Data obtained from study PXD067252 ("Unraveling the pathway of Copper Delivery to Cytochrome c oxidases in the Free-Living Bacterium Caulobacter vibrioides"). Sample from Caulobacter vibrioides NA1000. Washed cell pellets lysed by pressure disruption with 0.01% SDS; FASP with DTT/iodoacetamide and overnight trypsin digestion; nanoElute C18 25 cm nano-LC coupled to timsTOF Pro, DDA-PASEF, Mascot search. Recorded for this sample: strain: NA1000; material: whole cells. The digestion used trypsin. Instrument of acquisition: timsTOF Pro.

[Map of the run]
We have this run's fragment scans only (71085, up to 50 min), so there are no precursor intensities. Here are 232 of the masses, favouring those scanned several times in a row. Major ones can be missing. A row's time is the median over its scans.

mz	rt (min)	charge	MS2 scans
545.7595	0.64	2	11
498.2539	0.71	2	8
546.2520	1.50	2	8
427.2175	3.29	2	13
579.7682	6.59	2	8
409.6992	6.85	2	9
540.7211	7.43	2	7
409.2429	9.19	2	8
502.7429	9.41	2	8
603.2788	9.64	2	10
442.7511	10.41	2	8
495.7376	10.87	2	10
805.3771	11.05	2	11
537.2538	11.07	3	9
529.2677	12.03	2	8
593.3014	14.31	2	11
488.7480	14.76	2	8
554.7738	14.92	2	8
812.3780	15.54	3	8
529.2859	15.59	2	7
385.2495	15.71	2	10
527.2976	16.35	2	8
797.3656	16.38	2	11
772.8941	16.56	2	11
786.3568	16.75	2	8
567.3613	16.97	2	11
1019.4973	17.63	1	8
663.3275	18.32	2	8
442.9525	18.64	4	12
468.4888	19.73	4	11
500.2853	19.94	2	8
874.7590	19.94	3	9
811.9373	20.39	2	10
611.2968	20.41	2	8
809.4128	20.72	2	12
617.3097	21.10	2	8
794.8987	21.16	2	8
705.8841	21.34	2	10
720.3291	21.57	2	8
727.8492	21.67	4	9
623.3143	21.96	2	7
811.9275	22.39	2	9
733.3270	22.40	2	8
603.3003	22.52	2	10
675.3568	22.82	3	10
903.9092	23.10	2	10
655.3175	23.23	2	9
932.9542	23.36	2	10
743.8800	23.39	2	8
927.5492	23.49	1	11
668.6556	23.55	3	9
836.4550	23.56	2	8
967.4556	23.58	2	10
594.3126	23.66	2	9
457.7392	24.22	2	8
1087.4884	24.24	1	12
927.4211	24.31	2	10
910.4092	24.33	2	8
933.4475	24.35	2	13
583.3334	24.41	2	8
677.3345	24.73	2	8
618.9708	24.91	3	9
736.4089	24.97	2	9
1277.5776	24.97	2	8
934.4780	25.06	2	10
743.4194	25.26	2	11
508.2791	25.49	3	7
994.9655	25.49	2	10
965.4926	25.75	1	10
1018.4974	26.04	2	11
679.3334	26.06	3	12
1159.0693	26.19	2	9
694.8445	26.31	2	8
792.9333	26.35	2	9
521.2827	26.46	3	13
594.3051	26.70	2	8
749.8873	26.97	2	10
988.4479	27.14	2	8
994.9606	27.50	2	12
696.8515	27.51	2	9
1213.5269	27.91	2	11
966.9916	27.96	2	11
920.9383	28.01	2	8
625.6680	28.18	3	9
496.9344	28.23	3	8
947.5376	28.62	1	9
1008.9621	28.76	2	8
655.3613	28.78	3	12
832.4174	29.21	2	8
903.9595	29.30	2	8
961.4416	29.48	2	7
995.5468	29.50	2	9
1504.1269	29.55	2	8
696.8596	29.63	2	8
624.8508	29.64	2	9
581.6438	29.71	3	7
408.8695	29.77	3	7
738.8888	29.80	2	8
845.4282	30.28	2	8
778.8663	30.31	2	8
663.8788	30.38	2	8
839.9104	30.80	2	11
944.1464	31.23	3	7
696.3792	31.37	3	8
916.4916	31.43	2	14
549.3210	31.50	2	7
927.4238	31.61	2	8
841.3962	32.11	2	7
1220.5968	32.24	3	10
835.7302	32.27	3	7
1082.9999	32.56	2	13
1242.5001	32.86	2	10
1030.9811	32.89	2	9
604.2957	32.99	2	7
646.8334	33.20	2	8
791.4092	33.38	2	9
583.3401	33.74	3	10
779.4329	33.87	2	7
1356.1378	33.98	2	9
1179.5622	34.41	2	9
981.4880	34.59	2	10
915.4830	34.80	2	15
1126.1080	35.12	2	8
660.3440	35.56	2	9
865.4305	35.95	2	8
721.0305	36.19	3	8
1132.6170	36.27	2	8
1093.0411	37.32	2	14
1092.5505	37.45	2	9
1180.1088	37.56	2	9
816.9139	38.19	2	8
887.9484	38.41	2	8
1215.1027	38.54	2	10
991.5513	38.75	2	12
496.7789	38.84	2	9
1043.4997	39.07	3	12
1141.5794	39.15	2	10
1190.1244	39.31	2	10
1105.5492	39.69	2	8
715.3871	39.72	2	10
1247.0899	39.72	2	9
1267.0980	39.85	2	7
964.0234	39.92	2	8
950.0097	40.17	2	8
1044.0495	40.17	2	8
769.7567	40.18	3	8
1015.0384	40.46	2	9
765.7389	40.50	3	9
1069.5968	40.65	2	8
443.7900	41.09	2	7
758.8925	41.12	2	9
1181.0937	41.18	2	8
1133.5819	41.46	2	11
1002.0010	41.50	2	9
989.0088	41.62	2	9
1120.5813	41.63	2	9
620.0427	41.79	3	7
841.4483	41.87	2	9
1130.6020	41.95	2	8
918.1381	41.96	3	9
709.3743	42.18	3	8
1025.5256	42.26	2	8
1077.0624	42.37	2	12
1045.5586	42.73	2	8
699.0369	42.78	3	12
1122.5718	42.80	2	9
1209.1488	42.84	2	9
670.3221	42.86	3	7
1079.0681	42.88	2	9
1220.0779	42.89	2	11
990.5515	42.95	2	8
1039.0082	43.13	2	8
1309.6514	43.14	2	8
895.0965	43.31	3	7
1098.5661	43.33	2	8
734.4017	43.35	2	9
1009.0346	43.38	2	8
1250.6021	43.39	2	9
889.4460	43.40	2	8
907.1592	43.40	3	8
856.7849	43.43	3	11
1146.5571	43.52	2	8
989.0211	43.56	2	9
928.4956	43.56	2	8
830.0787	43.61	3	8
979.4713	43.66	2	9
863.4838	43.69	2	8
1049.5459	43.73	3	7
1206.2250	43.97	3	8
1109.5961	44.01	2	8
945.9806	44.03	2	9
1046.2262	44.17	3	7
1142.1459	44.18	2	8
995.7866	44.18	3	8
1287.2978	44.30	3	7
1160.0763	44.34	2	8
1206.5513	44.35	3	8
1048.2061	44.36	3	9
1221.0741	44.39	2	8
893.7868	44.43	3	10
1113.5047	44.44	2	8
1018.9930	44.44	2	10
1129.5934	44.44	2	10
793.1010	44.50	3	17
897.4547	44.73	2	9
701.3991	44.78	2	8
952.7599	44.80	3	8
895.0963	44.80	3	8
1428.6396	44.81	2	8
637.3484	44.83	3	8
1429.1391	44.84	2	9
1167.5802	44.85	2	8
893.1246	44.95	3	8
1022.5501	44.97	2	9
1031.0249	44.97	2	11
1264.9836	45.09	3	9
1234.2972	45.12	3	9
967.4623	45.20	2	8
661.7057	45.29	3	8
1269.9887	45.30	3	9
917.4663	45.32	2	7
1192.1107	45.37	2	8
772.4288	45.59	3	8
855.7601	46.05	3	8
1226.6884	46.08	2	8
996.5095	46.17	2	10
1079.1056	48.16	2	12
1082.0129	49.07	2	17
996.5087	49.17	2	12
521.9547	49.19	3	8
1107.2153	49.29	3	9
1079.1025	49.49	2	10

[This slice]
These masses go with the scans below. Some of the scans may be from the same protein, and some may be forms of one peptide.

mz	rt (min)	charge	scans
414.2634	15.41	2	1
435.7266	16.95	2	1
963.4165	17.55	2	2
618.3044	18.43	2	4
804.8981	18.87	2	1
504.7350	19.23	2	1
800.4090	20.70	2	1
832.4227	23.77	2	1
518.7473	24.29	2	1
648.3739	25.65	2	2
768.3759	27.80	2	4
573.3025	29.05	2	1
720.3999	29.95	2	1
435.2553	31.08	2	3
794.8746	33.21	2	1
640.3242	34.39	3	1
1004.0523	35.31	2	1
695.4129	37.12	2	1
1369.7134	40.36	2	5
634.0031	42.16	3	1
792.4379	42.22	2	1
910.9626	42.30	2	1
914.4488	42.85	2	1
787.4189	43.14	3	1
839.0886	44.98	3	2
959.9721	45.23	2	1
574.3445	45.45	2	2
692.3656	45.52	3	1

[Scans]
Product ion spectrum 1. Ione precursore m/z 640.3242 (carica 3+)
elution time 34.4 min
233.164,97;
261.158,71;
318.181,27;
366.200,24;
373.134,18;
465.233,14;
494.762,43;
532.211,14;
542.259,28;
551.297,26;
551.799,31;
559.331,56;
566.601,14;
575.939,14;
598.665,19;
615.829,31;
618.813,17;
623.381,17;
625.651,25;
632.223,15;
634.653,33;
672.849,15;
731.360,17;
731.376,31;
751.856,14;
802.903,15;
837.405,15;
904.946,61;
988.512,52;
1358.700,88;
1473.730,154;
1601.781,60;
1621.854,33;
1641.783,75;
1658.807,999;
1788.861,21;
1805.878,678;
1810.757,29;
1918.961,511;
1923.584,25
Peptide call: no confident match

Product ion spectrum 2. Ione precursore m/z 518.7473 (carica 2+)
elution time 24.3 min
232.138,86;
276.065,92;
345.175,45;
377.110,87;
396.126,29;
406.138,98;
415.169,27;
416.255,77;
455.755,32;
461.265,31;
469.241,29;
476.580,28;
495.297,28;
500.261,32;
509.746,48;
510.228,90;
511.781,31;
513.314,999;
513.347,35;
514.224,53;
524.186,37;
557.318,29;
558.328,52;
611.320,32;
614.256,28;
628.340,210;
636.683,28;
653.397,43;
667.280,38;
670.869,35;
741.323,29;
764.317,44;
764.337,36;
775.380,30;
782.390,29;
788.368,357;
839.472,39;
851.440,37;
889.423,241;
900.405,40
Peptide call: FTC[Carbamidomethyl]DPALGR (prob. 99%)
Protein: Polyphosphate kinase (ppk1, A0A0H3C7E3)
Fragment ions: 232.138 [y2 +GR], 416.255 [y4 +AL], 513.314 [y5 +P], 628.340 [y6 +D], 788.368 [y7 +C[Carbamidomethyl]], 889.423 [y8 +T], 524.186 [b4], 611.320 [y6-NH3], 509.746 [p-H2O²⁺], 510.228 [p-NH3²⁺], 276.065 [int(C[Carbamidomethyl]D)], 377.110 [int(TC[Carbamidomethyl]D)]

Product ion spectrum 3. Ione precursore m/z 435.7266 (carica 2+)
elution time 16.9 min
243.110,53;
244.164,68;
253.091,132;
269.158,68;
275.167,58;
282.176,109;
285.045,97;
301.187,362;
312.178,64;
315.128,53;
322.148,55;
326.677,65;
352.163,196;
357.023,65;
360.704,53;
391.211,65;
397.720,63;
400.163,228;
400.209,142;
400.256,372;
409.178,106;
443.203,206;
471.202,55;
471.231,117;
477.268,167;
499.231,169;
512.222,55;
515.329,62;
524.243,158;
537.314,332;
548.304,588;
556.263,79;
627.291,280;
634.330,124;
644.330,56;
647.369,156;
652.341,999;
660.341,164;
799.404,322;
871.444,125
Peptide call: AFDHVGPK (prob. 99%)
Protein: Polyphosphate kinase (ppk1, A0A0H3C7E3)
Fragment ions: 244.164 [y2 +PK], 301.187 [y3 +G], 400.256 [y4 +V], 537.314 [y5 +H], 269.158 [y5²⁺], 652.341 [y6 +D], 326.677 [y6²⁺], 799.404 [y7 +F], 400.209 [y7²⁺], 471.202 [b4], 627.291 [b6 +VG], 634.330 [y6-H2O], 391.211 [y7-H2O²⁺], 443.203 [a4], 352.163 [int(DHV)], 400.163 [int(FDH)], 499.231 [int(FDHV)]

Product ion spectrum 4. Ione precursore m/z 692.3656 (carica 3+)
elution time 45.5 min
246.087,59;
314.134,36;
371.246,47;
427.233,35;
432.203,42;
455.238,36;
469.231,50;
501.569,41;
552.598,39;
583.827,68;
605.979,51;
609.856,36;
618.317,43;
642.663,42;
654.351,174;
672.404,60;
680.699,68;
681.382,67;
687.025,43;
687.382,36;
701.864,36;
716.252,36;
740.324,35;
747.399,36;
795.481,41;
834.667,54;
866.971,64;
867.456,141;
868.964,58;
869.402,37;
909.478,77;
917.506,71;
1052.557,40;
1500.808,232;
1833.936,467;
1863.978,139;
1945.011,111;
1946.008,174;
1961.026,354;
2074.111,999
Peptide call: IQTTMPADLRDFIVEGLR (prob. 60%) / another sequence or form (prob. 40%)
Protein: Polyphosphate kinase (ppk1, A0A0H3C7E3), if the peptide is right
Fragment ions: 1500.808 [y13], 866.971 [y15²⁺ +TM], 1833.936 [y16 +T], 1945.011 [y17-NH3], 1946.008 [y17-NH3 M+1]
Apparently also in the isolation window: IPEELVIDLAGHDIGDVIR/3 at m/z 692.04, with 469.231 [b4], 672.404 [y6], 681.382 [b6], 1863.978 [y17], 1961.026 [y18]

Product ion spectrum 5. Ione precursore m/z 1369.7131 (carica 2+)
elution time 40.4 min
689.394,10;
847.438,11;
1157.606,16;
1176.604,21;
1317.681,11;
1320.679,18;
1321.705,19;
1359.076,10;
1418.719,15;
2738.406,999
Peptide call: YAQGVQSLQSLAATPGAYTAASTVNLR (prob. 60%) / another sequence or form (prob. 40%)
Protein: 17 kDa surface antigen (CCNA_00359, A0A0H3C5P3), if the peptide is right
Fragment ions: 689.394 [y6], 1320.679 [y13], 847.438 [b8], 1317.681 [b13], 1418.719 [b14 +T], 1157.606 [b11-H2O], 2738.406 [p]

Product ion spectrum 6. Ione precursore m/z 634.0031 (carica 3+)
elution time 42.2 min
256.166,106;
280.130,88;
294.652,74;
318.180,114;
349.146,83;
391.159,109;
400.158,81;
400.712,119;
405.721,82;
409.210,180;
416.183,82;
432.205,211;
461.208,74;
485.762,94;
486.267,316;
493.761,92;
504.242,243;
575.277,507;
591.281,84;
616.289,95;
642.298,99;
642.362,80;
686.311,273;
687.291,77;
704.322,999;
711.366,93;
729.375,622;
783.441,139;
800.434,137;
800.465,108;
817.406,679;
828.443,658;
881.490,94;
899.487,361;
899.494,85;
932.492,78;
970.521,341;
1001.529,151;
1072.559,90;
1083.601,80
Peptide call: TSKDSPIVAALIEAADNGK (prob. 99%)
Protein: Polyphosphate kinase (ppk1, A0A0H3C7E3)
Fragment ions: 318.180 [y3 +NGK], 504.242 [y5 +AD], 575.277 [y6 +A], 704.322 [y7 +E], 817.406 [y8 +I], 409.210 [y8²⁺], 1001.529 [y10 +AL], 1072.559 [y11 +A], 432.205 [b4], 616.289 [b6 +SP], 729.375 [b7 +I], 828.443 [b8 +V], 899.487 [b9 +A], 970.521 [b10 +A], 485.762 [b10²⁺], 1083.601 [b11 +L], 416.183 [y4-NH3], 686.311 [y7-H2O], 687.291 [y7-NH3], 711.366 [b7-H2O], 405.721 [b8-H2O²⁺], 256.166 [int(AAL)]

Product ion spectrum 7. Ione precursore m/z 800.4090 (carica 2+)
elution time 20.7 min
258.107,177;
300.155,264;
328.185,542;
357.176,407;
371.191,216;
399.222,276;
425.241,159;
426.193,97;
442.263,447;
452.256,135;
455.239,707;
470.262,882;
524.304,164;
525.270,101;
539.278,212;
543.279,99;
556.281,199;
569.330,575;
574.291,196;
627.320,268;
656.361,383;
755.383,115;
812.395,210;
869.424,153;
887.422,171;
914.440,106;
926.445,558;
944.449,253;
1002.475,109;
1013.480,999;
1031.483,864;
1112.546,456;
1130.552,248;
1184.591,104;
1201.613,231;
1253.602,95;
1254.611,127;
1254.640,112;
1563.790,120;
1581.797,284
Peptide call: VIDAAVSGGGQATST[Dehydrated]QR (prob. 15%) / VIDAAVSGGGQAT[Dehydrated]STQR (prob. 15%) / VIDAAVSGGGQATS[Dehydrated]TQR (prob. 10%) / another sequence or form (prob. 60%)
Protein: 17 kDa surface antigen (CCNA_00359, A0A0H3C5P3), if the peptide is right
Fragment ions, taking the likeliest candidate: 574.291 [y5], 887.422 [y9], 944.449 [y10 +G], 1031.483 [y11 +S], 1130.552 [y12 +V], 328.185 [b3 +VID], 399.222 [b4 +A], 470.262 [b5 +A], 569.330 [b6 +V], 656.361 [b7 +S], 455.239 [y4-H2O], 556.281 [y5-H2O], 627.320 [y6-H2O], 755.383 [y7-H2O], 812.395 [y8-H2O], 869.424 [y9-H2O], 926.445 [y10-H2O], 1013.480 [y11-H2O], 1112.546 [y12-H2O], 1254.611 [y14-H2O], 452.256 [b5-H2O], 442.263 [a5], 258.107 [int(DAA)], 300.155 [int(IDA)], 357.176 [int(DAAV)], 371.191 [int(IDAA)]

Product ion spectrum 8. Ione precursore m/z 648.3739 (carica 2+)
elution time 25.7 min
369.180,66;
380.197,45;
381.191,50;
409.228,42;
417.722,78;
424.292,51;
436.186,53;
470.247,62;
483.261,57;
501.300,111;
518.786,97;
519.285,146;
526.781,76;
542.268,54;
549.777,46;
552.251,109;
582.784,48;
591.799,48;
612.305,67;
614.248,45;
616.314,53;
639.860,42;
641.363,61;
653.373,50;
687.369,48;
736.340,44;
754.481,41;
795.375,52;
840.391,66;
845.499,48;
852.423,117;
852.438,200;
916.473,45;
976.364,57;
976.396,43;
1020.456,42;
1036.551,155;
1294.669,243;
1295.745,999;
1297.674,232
Peptide call: QAARDPNVLAIK (prob. 90%)
Protein: Polyphosphate kinase (ppk1, A0A0H3C7E3)
Fragment ions: 754.481 [y7], 542.268 [b5], 852.438 [b8 +PNV], 483.261 [b9²⁺ +L], 1036.551 [b10 +A], 409.228 [b4-H2O], 736.340 [b7-NH3], 639.860 [p-NH3²⁺], 1295.745 [p]

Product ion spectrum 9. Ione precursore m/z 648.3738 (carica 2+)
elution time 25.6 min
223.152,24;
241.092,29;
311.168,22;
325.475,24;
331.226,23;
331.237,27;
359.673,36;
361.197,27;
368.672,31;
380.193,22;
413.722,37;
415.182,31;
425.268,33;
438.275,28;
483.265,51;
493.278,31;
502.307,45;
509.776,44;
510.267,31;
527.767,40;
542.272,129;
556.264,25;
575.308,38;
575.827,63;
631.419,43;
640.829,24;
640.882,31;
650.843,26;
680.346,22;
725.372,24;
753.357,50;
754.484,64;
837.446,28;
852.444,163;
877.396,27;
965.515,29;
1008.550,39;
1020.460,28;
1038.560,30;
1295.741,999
The same precursor as scan 8 and at about the same time. Shared peaks include that scan's b5, b8, b9²⁺ and y7.
Peptide call: QAARDPNVLAIK (prob. 90%)
Protein: Polyphosphate kinase (ppk1, A0A0H3C7E3)
Fragment ions: 331.237 [y3 +AIK], 754.484 [y7], 542.272 [b5], 753.357 [b7 +PN], 852.444 [b8 +V], 965.515 [b9 +L], 483.265 [b9²⁺], 575.827 [y11-NH3²⁺], 368.672 [b7-NH3²⁺], 509.776 [b10-H2O²⁺], 510.267 [b10-NH3²⁺], 725.372 [a7]

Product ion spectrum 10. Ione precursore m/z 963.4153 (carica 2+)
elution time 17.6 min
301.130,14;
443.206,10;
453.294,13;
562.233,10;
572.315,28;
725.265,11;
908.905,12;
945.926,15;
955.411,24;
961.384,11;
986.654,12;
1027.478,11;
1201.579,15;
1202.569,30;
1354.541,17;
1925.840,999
Peptide call: TYC[Carbamidomethyl]HYGTGNYHPQTAR (prob. 60%) / another sequence or form (prob. 40%)
Protein: Polyphosphate kinase (ppk1, A0A0H3C7E3), if the peptide is right
Fragment ions: 572.315 [y5], 1201.579 [y11], 725.265 [b5], 1354.541 [b11], 1925.840 [p]

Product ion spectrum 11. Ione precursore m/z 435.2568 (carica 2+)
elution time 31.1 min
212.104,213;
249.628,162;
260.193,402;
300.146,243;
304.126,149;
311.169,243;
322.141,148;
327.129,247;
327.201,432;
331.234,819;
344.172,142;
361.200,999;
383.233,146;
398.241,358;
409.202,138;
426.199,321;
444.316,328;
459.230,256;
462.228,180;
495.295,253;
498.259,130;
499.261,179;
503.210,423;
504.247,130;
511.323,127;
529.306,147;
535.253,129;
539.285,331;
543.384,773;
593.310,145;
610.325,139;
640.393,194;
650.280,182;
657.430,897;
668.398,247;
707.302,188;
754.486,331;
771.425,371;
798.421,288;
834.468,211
Relative to scan 9, the neutral mass is about 426.23 Da lighter. Shared peaks include scan 9's y3 and y7. Moved by the same mass: that scan's b7 to 327.129 (b3 here), b8 to 426.199 (b4 here), b9 to 539.285 (b5 here).
Peptide call: DPNVLAIK (prob. 99%)
Protein: Polyphosphate kinase (ppk1, A0A0H3C7E3)
Fragment ions: 260.193 [y2 +IK], 331.234 [y3 +A], 444.316 [y4 +L], 543.384 [y5 +V], 657.430 [y6 +N], 754.486 [y7 +P], 327.129 [b3 +DPN], 426.199 [b4 +V], 539.285 [b5 +L], 610.325 [b6 +A], 640.393 [y6-NH3], 212.104 [int(PN)], 311.169 [int(PNV)], 327.201 [int(NVL)], 398.241 [int(NVLA)], 495.295 [int(PNVLA)]

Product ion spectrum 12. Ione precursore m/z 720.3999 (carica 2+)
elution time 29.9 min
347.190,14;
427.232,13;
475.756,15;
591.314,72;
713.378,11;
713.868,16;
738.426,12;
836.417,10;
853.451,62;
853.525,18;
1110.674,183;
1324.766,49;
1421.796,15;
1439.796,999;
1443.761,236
Peptide call: DVDTRPLVAQGLR (prob. 90%)
Protein: Alpha/beta hydrolase family protein (CCNA_03841, A0A0H3CCM8)
Fragment ions: 853.525 [y8], 1110.674 [y10 +TR], 1324.766 [y12 +VD], 475.756 [b9-NH3²⁺], 1439.796 [p]

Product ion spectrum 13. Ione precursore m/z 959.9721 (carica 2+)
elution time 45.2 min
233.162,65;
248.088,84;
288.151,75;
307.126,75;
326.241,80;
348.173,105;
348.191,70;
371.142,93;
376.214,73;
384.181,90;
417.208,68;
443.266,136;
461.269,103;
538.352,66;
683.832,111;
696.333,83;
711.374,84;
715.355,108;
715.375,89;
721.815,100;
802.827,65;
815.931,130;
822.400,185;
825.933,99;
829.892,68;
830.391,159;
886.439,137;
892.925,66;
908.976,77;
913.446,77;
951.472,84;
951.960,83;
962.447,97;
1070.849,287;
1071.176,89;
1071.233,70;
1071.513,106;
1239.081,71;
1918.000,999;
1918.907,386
Peptide call: FLSISANNLDEFYMVR (prob. 90%)
Protein: Polyphosphate kinase (ppk1, A0A0H3C7E3)
Fragment ions: 715.355 [y5], 829.892 [y14²⁺], 886.439 [y15²⁺ +L], 348.191 [b3 +FLS], 461.269 [b4 +I], 443.266 [b4-H2O], 715.375 [b7-H2O], 830.391 [b8-NH3], 233.162 [a2]

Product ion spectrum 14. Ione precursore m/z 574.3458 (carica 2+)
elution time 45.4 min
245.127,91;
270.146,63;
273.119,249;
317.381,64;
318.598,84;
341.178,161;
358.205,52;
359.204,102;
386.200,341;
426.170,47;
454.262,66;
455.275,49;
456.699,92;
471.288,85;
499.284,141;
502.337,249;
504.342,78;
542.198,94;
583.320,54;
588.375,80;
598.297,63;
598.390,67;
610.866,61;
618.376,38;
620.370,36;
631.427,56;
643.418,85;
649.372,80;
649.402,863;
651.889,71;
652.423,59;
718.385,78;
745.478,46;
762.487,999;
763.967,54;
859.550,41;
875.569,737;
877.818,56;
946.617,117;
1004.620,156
Peptide call: SGGALIFTILR (prob. 99%)
Protein: Alpha/beta hydrolase family protein (CCNA_03841, A0A0H3CCM8)
Fragment ions: 502.337 [y4], 649.402 [y5 +F], 762.487 [y6 +I], 875.569 [y7 +L], 946.617 [y8 +A], 273.119 [b4], 386.200 [b5 +L], 499.284 [b6 +I], 245.127 [a4]

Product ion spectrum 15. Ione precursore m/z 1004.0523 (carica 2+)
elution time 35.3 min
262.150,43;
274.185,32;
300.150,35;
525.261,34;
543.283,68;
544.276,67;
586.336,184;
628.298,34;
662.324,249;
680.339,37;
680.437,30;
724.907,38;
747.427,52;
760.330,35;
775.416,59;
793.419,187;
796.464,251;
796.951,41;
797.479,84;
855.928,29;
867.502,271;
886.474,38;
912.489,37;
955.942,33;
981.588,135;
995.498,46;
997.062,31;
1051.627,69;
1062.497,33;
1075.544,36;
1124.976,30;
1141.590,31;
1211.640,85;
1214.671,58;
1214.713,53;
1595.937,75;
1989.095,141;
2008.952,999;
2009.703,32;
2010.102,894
Peptide call: IADDKHLYALAPIPSQVR (prob. 99%)
Protein: Polyphosphate kinase (ppk1, A0A0H3C7E3)
Fragment ions: 274.185 [y2 +VR], 586.336 [y5 +PSQ], 796.464 [y7 +PI], 867.502 [y8 +A], 1051.627 [y10 +AL], 1214.671 [y11 +Y], 300.150 [b3 +IAD], 543.283 [b5 +DK], 680.339 [b6 +H], 793.419 [b7 +L], 1211.640 [b11], 525.261 [b5-H2O], 662.324 [b6-H2O], 775.416 [b7-H2O]

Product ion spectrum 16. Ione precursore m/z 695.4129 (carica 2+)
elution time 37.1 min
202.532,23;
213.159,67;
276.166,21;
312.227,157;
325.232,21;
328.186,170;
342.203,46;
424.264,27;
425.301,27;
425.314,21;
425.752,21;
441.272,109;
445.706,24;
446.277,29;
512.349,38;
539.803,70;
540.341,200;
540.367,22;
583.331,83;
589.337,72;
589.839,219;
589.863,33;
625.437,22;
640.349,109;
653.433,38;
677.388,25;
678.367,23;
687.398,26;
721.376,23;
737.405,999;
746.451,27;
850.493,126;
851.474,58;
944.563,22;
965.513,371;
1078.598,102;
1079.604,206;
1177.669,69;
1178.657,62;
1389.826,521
Peptide call: VIVLDLPGHGLTR (prob. 99%)
Protein: Alpha/beta hydrolase family protein (CCNA_03841, A0A0H3CCM8)
Fragment ions: 276.166 [y2 +TR], 446.277 [y4 +GL], 583.331 [y5 +H], 640.349 [y6 +G], 737.405 [y7 +P], 850.493 [y8 +L], 425.752 [y8²⁺], 965.513 [y9 +D], 1078.598 [y10 +L], 539.803 [y10²⁺], 1177.669 [y11 +V], 589.337 [y11²⁺], 213.159 [b2 +VI], 312.227 [b3 +V], 425.314 [b4 +L], 540.341 [b5 +D], 653.433 [b6 +L], 944.563 [b9 +PGH], 1389.826 [p], 328.186 [int(VLD)], 342.203 [int(LDL)], 441.272 [int(IVLD)]

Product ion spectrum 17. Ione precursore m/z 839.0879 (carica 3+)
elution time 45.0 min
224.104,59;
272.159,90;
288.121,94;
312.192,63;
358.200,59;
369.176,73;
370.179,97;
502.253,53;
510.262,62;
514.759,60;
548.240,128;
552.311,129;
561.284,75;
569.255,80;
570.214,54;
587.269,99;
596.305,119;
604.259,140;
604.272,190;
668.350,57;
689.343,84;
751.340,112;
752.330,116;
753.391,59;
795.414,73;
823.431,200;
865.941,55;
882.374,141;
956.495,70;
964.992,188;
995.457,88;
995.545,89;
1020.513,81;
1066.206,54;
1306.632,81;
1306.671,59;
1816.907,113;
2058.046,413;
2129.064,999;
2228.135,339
Peptide call: DATVAELSTIHAPTLIMFGQEDR (prob. 99%)
Protein: Alpha/beta hydrolase family protein (CCNA_03841, A0A0H3CCM8)
Fragment ions: 604.272 [y5], 751.340 [y6 +F], 882.374 [y7 +M], 995.457 [y8 +I], 1306.632 [y11 +PTL], 689.343 [y12²⁺ +A], 964.992 [y17²⁺], 2058.046 [y18 +E], 2129.064 [y19 +A], 2228.135 [y20 +V], 288.121 [b3 +DAT], 587.269 [b6 +VAE], 1306.671 [b13], 956.495 [b18²⁺], 1020.513 [y18-H2O²⁺], 369.176 [b4-H2O], 569.255 [b6-H2O], 596.305 [b12-H2O²⁺], 272.159 [int(ATV)], 312.192 [int(PTL)]

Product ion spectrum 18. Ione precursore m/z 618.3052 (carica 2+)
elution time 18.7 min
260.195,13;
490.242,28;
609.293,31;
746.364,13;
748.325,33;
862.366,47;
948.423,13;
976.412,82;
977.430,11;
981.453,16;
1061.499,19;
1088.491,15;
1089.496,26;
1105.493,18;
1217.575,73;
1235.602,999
Peptide call: ARFDEENNLK (prob. 99%)
Protein: Polyphosphate kinase (ppk1, A0A0H3C7E3)
Fragment ions: 260.195 [y2 +LK], 746.364 [y6], 490.242 [b4], 748.325 [b6 +EE], 862.366 [b7 +N], 976.412 [b8 +N], 1089.496 [b9 +L], 1061.499 [a9], 609.293 [p-H2O²⁺], 1235.602 [p]

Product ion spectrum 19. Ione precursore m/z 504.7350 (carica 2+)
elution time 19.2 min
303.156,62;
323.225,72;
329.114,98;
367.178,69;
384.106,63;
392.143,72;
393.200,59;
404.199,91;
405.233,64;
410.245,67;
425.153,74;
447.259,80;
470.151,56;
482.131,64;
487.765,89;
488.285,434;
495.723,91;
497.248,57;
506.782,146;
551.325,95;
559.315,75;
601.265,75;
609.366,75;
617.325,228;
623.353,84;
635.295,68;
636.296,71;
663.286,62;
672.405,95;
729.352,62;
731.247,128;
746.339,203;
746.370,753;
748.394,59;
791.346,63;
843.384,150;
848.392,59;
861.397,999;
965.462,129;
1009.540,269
Peptide call: FDEENNLK (prob. 99%)
Protein: Polyphosphate kinase (ppk1, A0A0H3C7E3)
Fragment ions: 488.285 [y4], 617.325 [y5 +E], 746.370 [y6 +E], 861.397 [y7 +D], 392.143 [b3 +FDE], 843.384 [y7-H2O]

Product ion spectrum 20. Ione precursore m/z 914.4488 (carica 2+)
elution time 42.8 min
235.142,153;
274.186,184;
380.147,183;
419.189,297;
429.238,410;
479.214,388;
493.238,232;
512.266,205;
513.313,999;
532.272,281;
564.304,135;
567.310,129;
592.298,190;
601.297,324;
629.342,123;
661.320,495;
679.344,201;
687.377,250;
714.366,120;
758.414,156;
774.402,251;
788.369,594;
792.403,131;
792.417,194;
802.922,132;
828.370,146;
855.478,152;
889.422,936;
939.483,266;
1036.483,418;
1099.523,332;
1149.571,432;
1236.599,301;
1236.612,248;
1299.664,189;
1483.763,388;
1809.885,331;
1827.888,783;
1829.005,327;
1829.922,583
Relative to scan 2, this peptide measures about 791.40 Da heavier. The peaks in common include scan 2's y5, y7 and y8.
Peptide call: VYTDLSLFTC[Carbamidomethyl]DPALGR (prob. 90%)
Protein: Polyphosphate kinase (ppk1, A0A0H3C7E3)
Fragment ions: 513.313 [y5], 788.369 [y7 +C[Carbamidomethyl]D], 889.422 [y8 +T], 1036.483 [y9 +F], 1149.571 [y10 +L], 1236.599 [y11 +S], 479.214 [b4], 592.298 [b5 +L], 792.417 [b7 +SL], 939.483 [b8 +F], 661.320 [b6-H2O], 774.402 [b7-H2O], 235.142 [a2], 564.304 [a5], 1827.888 [p], 380.147 [int(YTD)], 429.238 [int(DLSL)]

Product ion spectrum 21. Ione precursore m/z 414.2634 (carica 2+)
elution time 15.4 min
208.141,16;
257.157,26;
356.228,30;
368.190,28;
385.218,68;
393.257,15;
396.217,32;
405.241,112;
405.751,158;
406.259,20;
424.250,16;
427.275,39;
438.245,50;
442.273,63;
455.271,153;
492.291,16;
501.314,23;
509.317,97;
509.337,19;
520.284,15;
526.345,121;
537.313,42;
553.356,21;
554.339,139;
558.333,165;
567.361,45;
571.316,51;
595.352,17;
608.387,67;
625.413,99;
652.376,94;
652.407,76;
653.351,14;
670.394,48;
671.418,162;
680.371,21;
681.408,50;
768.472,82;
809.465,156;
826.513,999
Peptide call: RLGQVVR (prob. 99%)
Protein: Polyphosphate kinase (ppk1, A0A0H3C7E3)
Fragment ions: 501.314 [y4], 558.333 [y5 +G], 671.418 [y6 +L], 455.271 [b4], 554.339 [b5 +V], 257.157 [y2-NH3], 356.228 [y3-NH3], 438.245 [b4-NH3], 537.313 [b5-NH3], 427.275 [a4], 526.345 [a5], 405.751 [p-NH3²⁺]
Apparently also in the isolation window: RVEPLGR/2 at m/z 413.75, with 385.218 [b3], 442.273 [y4], 571.316 [y5], 595.352 [b5], 652.376 [b6]

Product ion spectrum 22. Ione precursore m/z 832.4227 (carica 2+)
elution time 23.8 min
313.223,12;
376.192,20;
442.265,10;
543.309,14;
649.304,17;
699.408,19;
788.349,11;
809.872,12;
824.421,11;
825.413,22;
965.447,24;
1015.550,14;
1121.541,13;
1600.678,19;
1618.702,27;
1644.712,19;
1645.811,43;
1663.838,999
Peptide call: KALETGVSQTWSNSR (prob. 90%)
Protein: 17 kDa surface antigen (CCNA_00359, A0A0H3C5P3)
Fragment ions: 376.192 [y3 +NSR], 649.304 [y5 +WS], 965.447 [y8 +SQT], 1121.541 [y10 +GV], 313.223 [b3 +KAL], 442.265 [b4 +E], 543.309 [b5 +T], 699.408 [b7 +GV], 1015.550 [b10 +SQT], 1663.838 [p]

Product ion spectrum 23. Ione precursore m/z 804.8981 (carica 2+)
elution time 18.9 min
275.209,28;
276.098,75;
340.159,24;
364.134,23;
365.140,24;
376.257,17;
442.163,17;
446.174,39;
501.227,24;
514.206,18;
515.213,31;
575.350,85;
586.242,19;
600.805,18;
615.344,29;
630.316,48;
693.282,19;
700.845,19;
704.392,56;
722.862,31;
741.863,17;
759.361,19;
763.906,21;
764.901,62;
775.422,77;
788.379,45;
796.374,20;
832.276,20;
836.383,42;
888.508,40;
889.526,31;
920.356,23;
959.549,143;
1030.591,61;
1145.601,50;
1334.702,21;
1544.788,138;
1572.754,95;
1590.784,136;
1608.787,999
Peptide call: M[Oxidation]QSTDAALAEQATKK (prob. 99%)
Protein: 17 kDa surface antigen (CCNA_00359, A0A0H3C5P3)
Fragment ions: 275.209 [y2 +KK], 376.257 [y3 +T], 575.350 [y5 +QA], 704.392 [y6 +E], 775.422 [y7 +A], 888.508 [y8 +L], 959.549 [y9 +A], 1030.591 [y10 +A], 1145.601 [y11 +D], 276.098 [b2 +M[Oxidation]Q], 722.862 [y14-NH3²⁺], 446.174 [b4-H2O], 586.242 [b6-CH4SO], 796.374 [p-NH3²⁺], 1608.787 [p]

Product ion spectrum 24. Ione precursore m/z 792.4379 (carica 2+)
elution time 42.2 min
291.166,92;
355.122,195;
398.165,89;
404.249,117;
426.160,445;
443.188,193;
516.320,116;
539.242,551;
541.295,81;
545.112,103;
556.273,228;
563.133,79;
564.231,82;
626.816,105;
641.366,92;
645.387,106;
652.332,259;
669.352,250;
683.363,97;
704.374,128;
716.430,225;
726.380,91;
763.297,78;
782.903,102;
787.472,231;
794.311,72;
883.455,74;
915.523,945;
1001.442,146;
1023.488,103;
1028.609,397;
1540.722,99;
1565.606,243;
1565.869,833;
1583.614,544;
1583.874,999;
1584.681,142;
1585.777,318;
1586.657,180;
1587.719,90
Peptide call: QEGGALIGAAAGALLGSK (prob. 99%)
Protein: 17 kDa surface antigen (CCNA_00359, A0A0H3C5P3)
Fragment ions: 291.166 [y3 +GSK], 404.249 [y4 +L], 645.387 [y7 +GAL], 716.430 [y8 +A], 787.472 [y9 +A], 915.523 [y11 +GA], 1028.609 [y12 +I], 443.188 [b5], 556.273 [b6 +L], 669.352 [b7 +I], 726.380 [b8 +G], 355.122 [b4-NH3], 426.160 [b5-NH3], 539.242 [b6-NH3], 652.332 [b7-NH3], 641.366 [a7], 1583.874 [p]

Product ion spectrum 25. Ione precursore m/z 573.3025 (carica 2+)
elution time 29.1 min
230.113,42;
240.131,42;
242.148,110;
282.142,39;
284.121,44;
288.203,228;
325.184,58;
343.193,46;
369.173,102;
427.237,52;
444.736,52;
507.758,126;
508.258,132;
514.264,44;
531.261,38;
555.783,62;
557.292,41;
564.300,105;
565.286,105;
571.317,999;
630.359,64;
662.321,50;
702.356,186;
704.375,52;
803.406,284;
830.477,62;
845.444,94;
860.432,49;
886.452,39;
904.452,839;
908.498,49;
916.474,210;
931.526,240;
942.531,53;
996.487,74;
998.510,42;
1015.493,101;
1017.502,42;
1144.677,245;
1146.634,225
Peptide call: IQTTMPADLR (prob. 99%)
Protein: Polyphosphate kinase (ppk1, A0A0H3C7E3)
Fragment ions: 288.203 [y2 +LR], 571.317 [y5 +PAD], 702.356 [y6 +M], 803.406 [y7 +T], 904.452 [y8 +T], 242.148 [b2 +IQ], 343.193 [b3 +T], 886.452 [y8-H2O], 1015.493 [y9-NH3], 507.758 [y9-H2O²⁺], 325.184 [b3-H2O], 564.300 [p-H2O²⁺], 230.113 [int(QT)], 284.121 [int(PAD)], 508.258 [y9-H2O²⁺ M+1]

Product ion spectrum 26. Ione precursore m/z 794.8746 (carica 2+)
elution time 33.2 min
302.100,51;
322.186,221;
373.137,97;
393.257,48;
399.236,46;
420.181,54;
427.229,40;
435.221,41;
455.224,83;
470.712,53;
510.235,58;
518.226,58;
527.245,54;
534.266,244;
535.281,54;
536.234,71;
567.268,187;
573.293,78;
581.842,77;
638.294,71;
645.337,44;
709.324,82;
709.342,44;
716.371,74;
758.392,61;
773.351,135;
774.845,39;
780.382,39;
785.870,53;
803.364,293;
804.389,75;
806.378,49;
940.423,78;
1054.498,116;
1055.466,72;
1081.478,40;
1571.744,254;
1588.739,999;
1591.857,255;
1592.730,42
Peptide call: SVYDALHPGDPDFR (prob. 90%)
Protein: Spore coat polysaccharide biosynthesis protein spsF (CCNA_03690, A0A0H3CCV2)
Fragment ions: 322.186 [y2 +FR], 534.266 [y4 +PD], 803.364 [y7 +PGD], 940.423 [y8 +H], 470.712 [y8²⁺], 536.234 [b5], 1055.466 [b10], 420.181 [y3-NH3], 518.226 [b5-H2O], 785.870 [p-H2O²⁺], 1588.739 [p]

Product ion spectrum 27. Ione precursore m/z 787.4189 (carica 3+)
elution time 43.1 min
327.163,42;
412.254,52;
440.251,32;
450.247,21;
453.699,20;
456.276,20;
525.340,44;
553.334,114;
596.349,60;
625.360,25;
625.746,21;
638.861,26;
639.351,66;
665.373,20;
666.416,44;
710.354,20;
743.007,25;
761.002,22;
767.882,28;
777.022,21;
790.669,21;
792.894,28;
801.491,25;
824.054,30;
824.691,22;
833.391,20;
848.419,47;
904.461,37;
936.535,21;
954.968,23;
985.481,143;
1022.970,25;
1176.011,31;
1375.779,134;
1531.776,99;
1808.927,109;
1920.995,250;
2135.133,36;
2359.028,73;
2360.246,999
Peptide call: PGATLILYPGVGHVPMEQIPDR (prob. 90%)
Protein: Alpha/beta hydrolase family protein (CCNA_03841, A0A0H3CCM8)
Fragment ions: 985.481 [y8], 1531.776 [y14], 904.461 [y16²⁺ +LY], 1920.995 [y17 +I], 2135.133 [y19 +TL], 327.163 [b4], 440.251 [b5 +L], 553.334 [b6 +I], 666.416 [b7 +L], 638.861 [b13²⁺], 1375.779 [b14 +V], 412.254 [a5], 525.340 [a6], 2360.246 [p]

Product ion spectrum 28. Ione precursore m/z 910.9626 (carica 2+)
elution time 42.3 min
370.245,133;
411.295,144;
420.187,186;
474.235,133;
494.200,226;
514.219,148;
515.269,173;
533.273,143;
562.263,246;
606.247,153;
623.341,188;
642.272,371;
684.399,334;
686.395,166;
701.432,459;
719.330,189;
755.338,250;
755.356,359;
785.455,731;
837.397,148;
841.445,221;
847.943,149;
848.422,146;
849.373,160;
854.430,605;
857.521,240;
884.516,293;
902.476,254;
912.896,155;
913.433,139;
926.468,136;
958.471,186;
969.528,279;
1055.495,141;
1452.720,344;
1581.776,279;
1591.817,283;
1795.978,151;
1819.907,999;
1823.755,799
Peptide call: SGYWDQSLVTPALIDR (prob. 90%)
Protein: Alpha/beta hydrolase family protein (CCNA_03841, A0A0H3CCM8)
Fragment ions: 684.399 [y6], 785.455 [y7 +T], 884.516 [y8 +V], 494.200 [b4]

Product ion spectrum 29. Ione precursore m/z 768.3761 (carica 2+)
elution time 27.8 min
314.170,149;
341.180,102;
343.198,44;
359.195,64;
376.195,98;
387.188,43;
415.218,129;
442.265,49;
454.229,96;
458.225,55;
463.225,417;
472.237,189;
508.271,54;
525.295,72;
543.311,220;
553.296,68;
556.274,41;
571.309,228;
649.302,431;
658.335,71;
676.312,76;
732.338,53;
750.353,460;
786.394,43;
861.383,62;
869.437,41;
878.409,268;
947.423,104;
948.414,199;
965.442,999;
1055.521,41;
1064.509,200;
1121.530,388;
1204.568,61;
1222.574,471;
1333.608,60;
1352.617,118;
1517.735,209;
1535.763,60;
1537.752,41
Compared with scan 22, this peptide measures about 128.09 Da lighter. Recurring here: that scan's y3, y5, y8 and y10. Moved by the same mass: that scan's b4 to 314.170 (b3 here), b5 to 415.218 (b4 here), b7 to 571.309 (b6 here).
Peptide call: ALETGVSQTWSNSR (prob. 99%)
Protein: 17 kDa surface antigen (CCNA_00359, A0A0H3C5P3)
Fragment ions: 376.195 [y3 +NSR], 463.225 [y4 +S], 649.302 [y5 +W], 750.353 [y6 +T], 878.409 [y7 +Q], 965.442 [y8 +S], 1064.509 [y9 +V], 1121.530 [y10 +G], 1222.574 [y11 +T], 676.312 [y12²⁺ +E], 314.170 [b3 +ALE], 415.218 [b4 +T], 472.237 [b5 +G], 571.309 [b6 +V], 658.335 [b7 +S], 786.394 [b8 +Q], 732.338 [y6-H2O], 861.383 [y7-NH3], 947.423 [y8-H2O], 948.414 [y8-NH3], 1204.568 [y11-H2O], 1333.608 [y12-H2O], 454.229 [b5-H2O], 553.296 [b6-H2O], 869.437 [b9-H2O], 1055.521 [b10-H2O], 543.311 [a6], 387.188 [int(ETGV)]

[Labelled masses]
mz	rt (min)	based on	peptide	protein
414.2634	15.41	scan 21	RLGQVVR	ppk1
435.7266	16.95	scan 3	AFDHVGPK	ppk1
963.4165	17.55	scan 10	TYC[Carbamidomethyl]HYGTGNYHPQTAR (uncertain)	ppk1, if the peptide is right
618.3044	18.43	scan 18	ARFDEENNLK	ppk1
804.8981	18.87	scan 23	M[Oxidation]QSTDAALAEQATKK	17 kDa surface antigen (A0A0H3C5P3)
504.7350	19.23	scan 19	FDEENNLK	ppk1
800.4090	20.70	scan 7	VIDAAVSGGGQATST[Dehydrated]QR (only a guess)	17 kDa surface antigen (A0A0H3C5P3), if the peptide is right
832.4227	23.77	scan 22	KALETGVSQTWSNSR	17 kDa surface antigen (A0A0H3C5P3)
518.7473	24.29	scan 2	FTC[Carbamidomethyl]DPALGR	ppk1
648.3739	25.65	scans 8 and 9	QAARDPNVLAIK	ppk1
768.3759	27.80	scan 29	ALETGVSQTWSNSR	17 kDa surface antigen (A0A0H3C5P3)
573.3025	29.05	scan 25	IQTTMPADLR	ppk1
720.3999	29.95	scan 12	DVDTRPLVAQGLR	Alpha/beta hydrolase family protein (A0A0H3CCM8)
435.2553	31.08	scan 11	DPNVLAIK	ppk1
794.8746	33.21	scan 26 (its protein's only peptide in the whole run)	SVYDALHPGDPDFR	Spore coat polysaccharide biosynthesis protein spsF (A0A0H3CCV2) (rests on one peptide)
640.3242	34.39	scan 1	no label	-
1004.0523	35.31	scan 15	IADDKHLYALAPIPSQVR	ppk1
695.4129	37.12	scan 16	VIVLDLPGHGLTR	Alpha/beta hydrolase family protein (A0A0H3CCM8)
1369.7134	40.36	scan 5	YAQGVQSLQSLAATPGAYTAASTVNLR (uncertain)	17 kDa surface antigen (A0A0H3C5P3), if the peptide is right
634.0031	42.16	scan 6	TSKDSPIVAALIEAADNGK	ppk1
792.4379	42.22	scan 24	QEGGALIGAAAGALLGSK	17 kDa surface antigen (A0A0H3C5P3)
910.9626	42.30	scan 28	SGYWDQSLVTPALIDR	Alpha/beta hydrolase family protein (A0A0H3CCM8)
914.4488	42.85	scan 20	VYTDLSLFTC[Carbamidomethyl]DPALGR	ppk1
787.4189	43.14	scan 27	PGATLILYPGVGHVPMEQIPDR	Alpha/beta hydrolase family protein (A0A0H3CCM8)
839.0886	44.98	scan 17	DATVAELSTIHAPTLIMFGQEDR	Alpha/beta hydrolase family protein (A0A0H3CCM8)
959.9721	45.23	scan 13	FLSISANNLDEFYMVR	ppk1
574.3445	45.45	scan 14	SGGALIFTILR	Alpha/beta hydrolase family protein (A0A0H3CCM8)
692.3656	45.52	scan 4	IQTTMPADLRDFIVEGLR (uncertain)	ppk1, if the peptide is right

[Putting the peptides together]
- Scans 2, 3, 6, 8, 9, 11, 13, 15, 18, 19, 20, 21 and 25: 12 peptides of Polyphosphate kinase (ppk1, A0A0H3C7E3). These scans cover residues 64-79, 191-208, 282-288, 291-300, 384-395, 401-419, 429-438, 492-507 and 728-735 of its 738 residues. Scans 4 and 10 may belong here too.
- Scans 12, 14, 16, 17, 27 and 28: 6 peptides of Alpha/beta hydrolase family protein (CCNA_03841, A0A0H3CCM8). These scans cover residues 95-107, 174-184, 194-222, 246-268 and 283-304 of its 319 residues.
- Scans 22, 23, 24 and 29: 4 peptides of 17 kDa surface antigen (CCNA_00359, A0A0H3C5P3). These scans cover residues 49-66 and 94-122 of its 265 residues. Scans 5 and 7 may belong here too.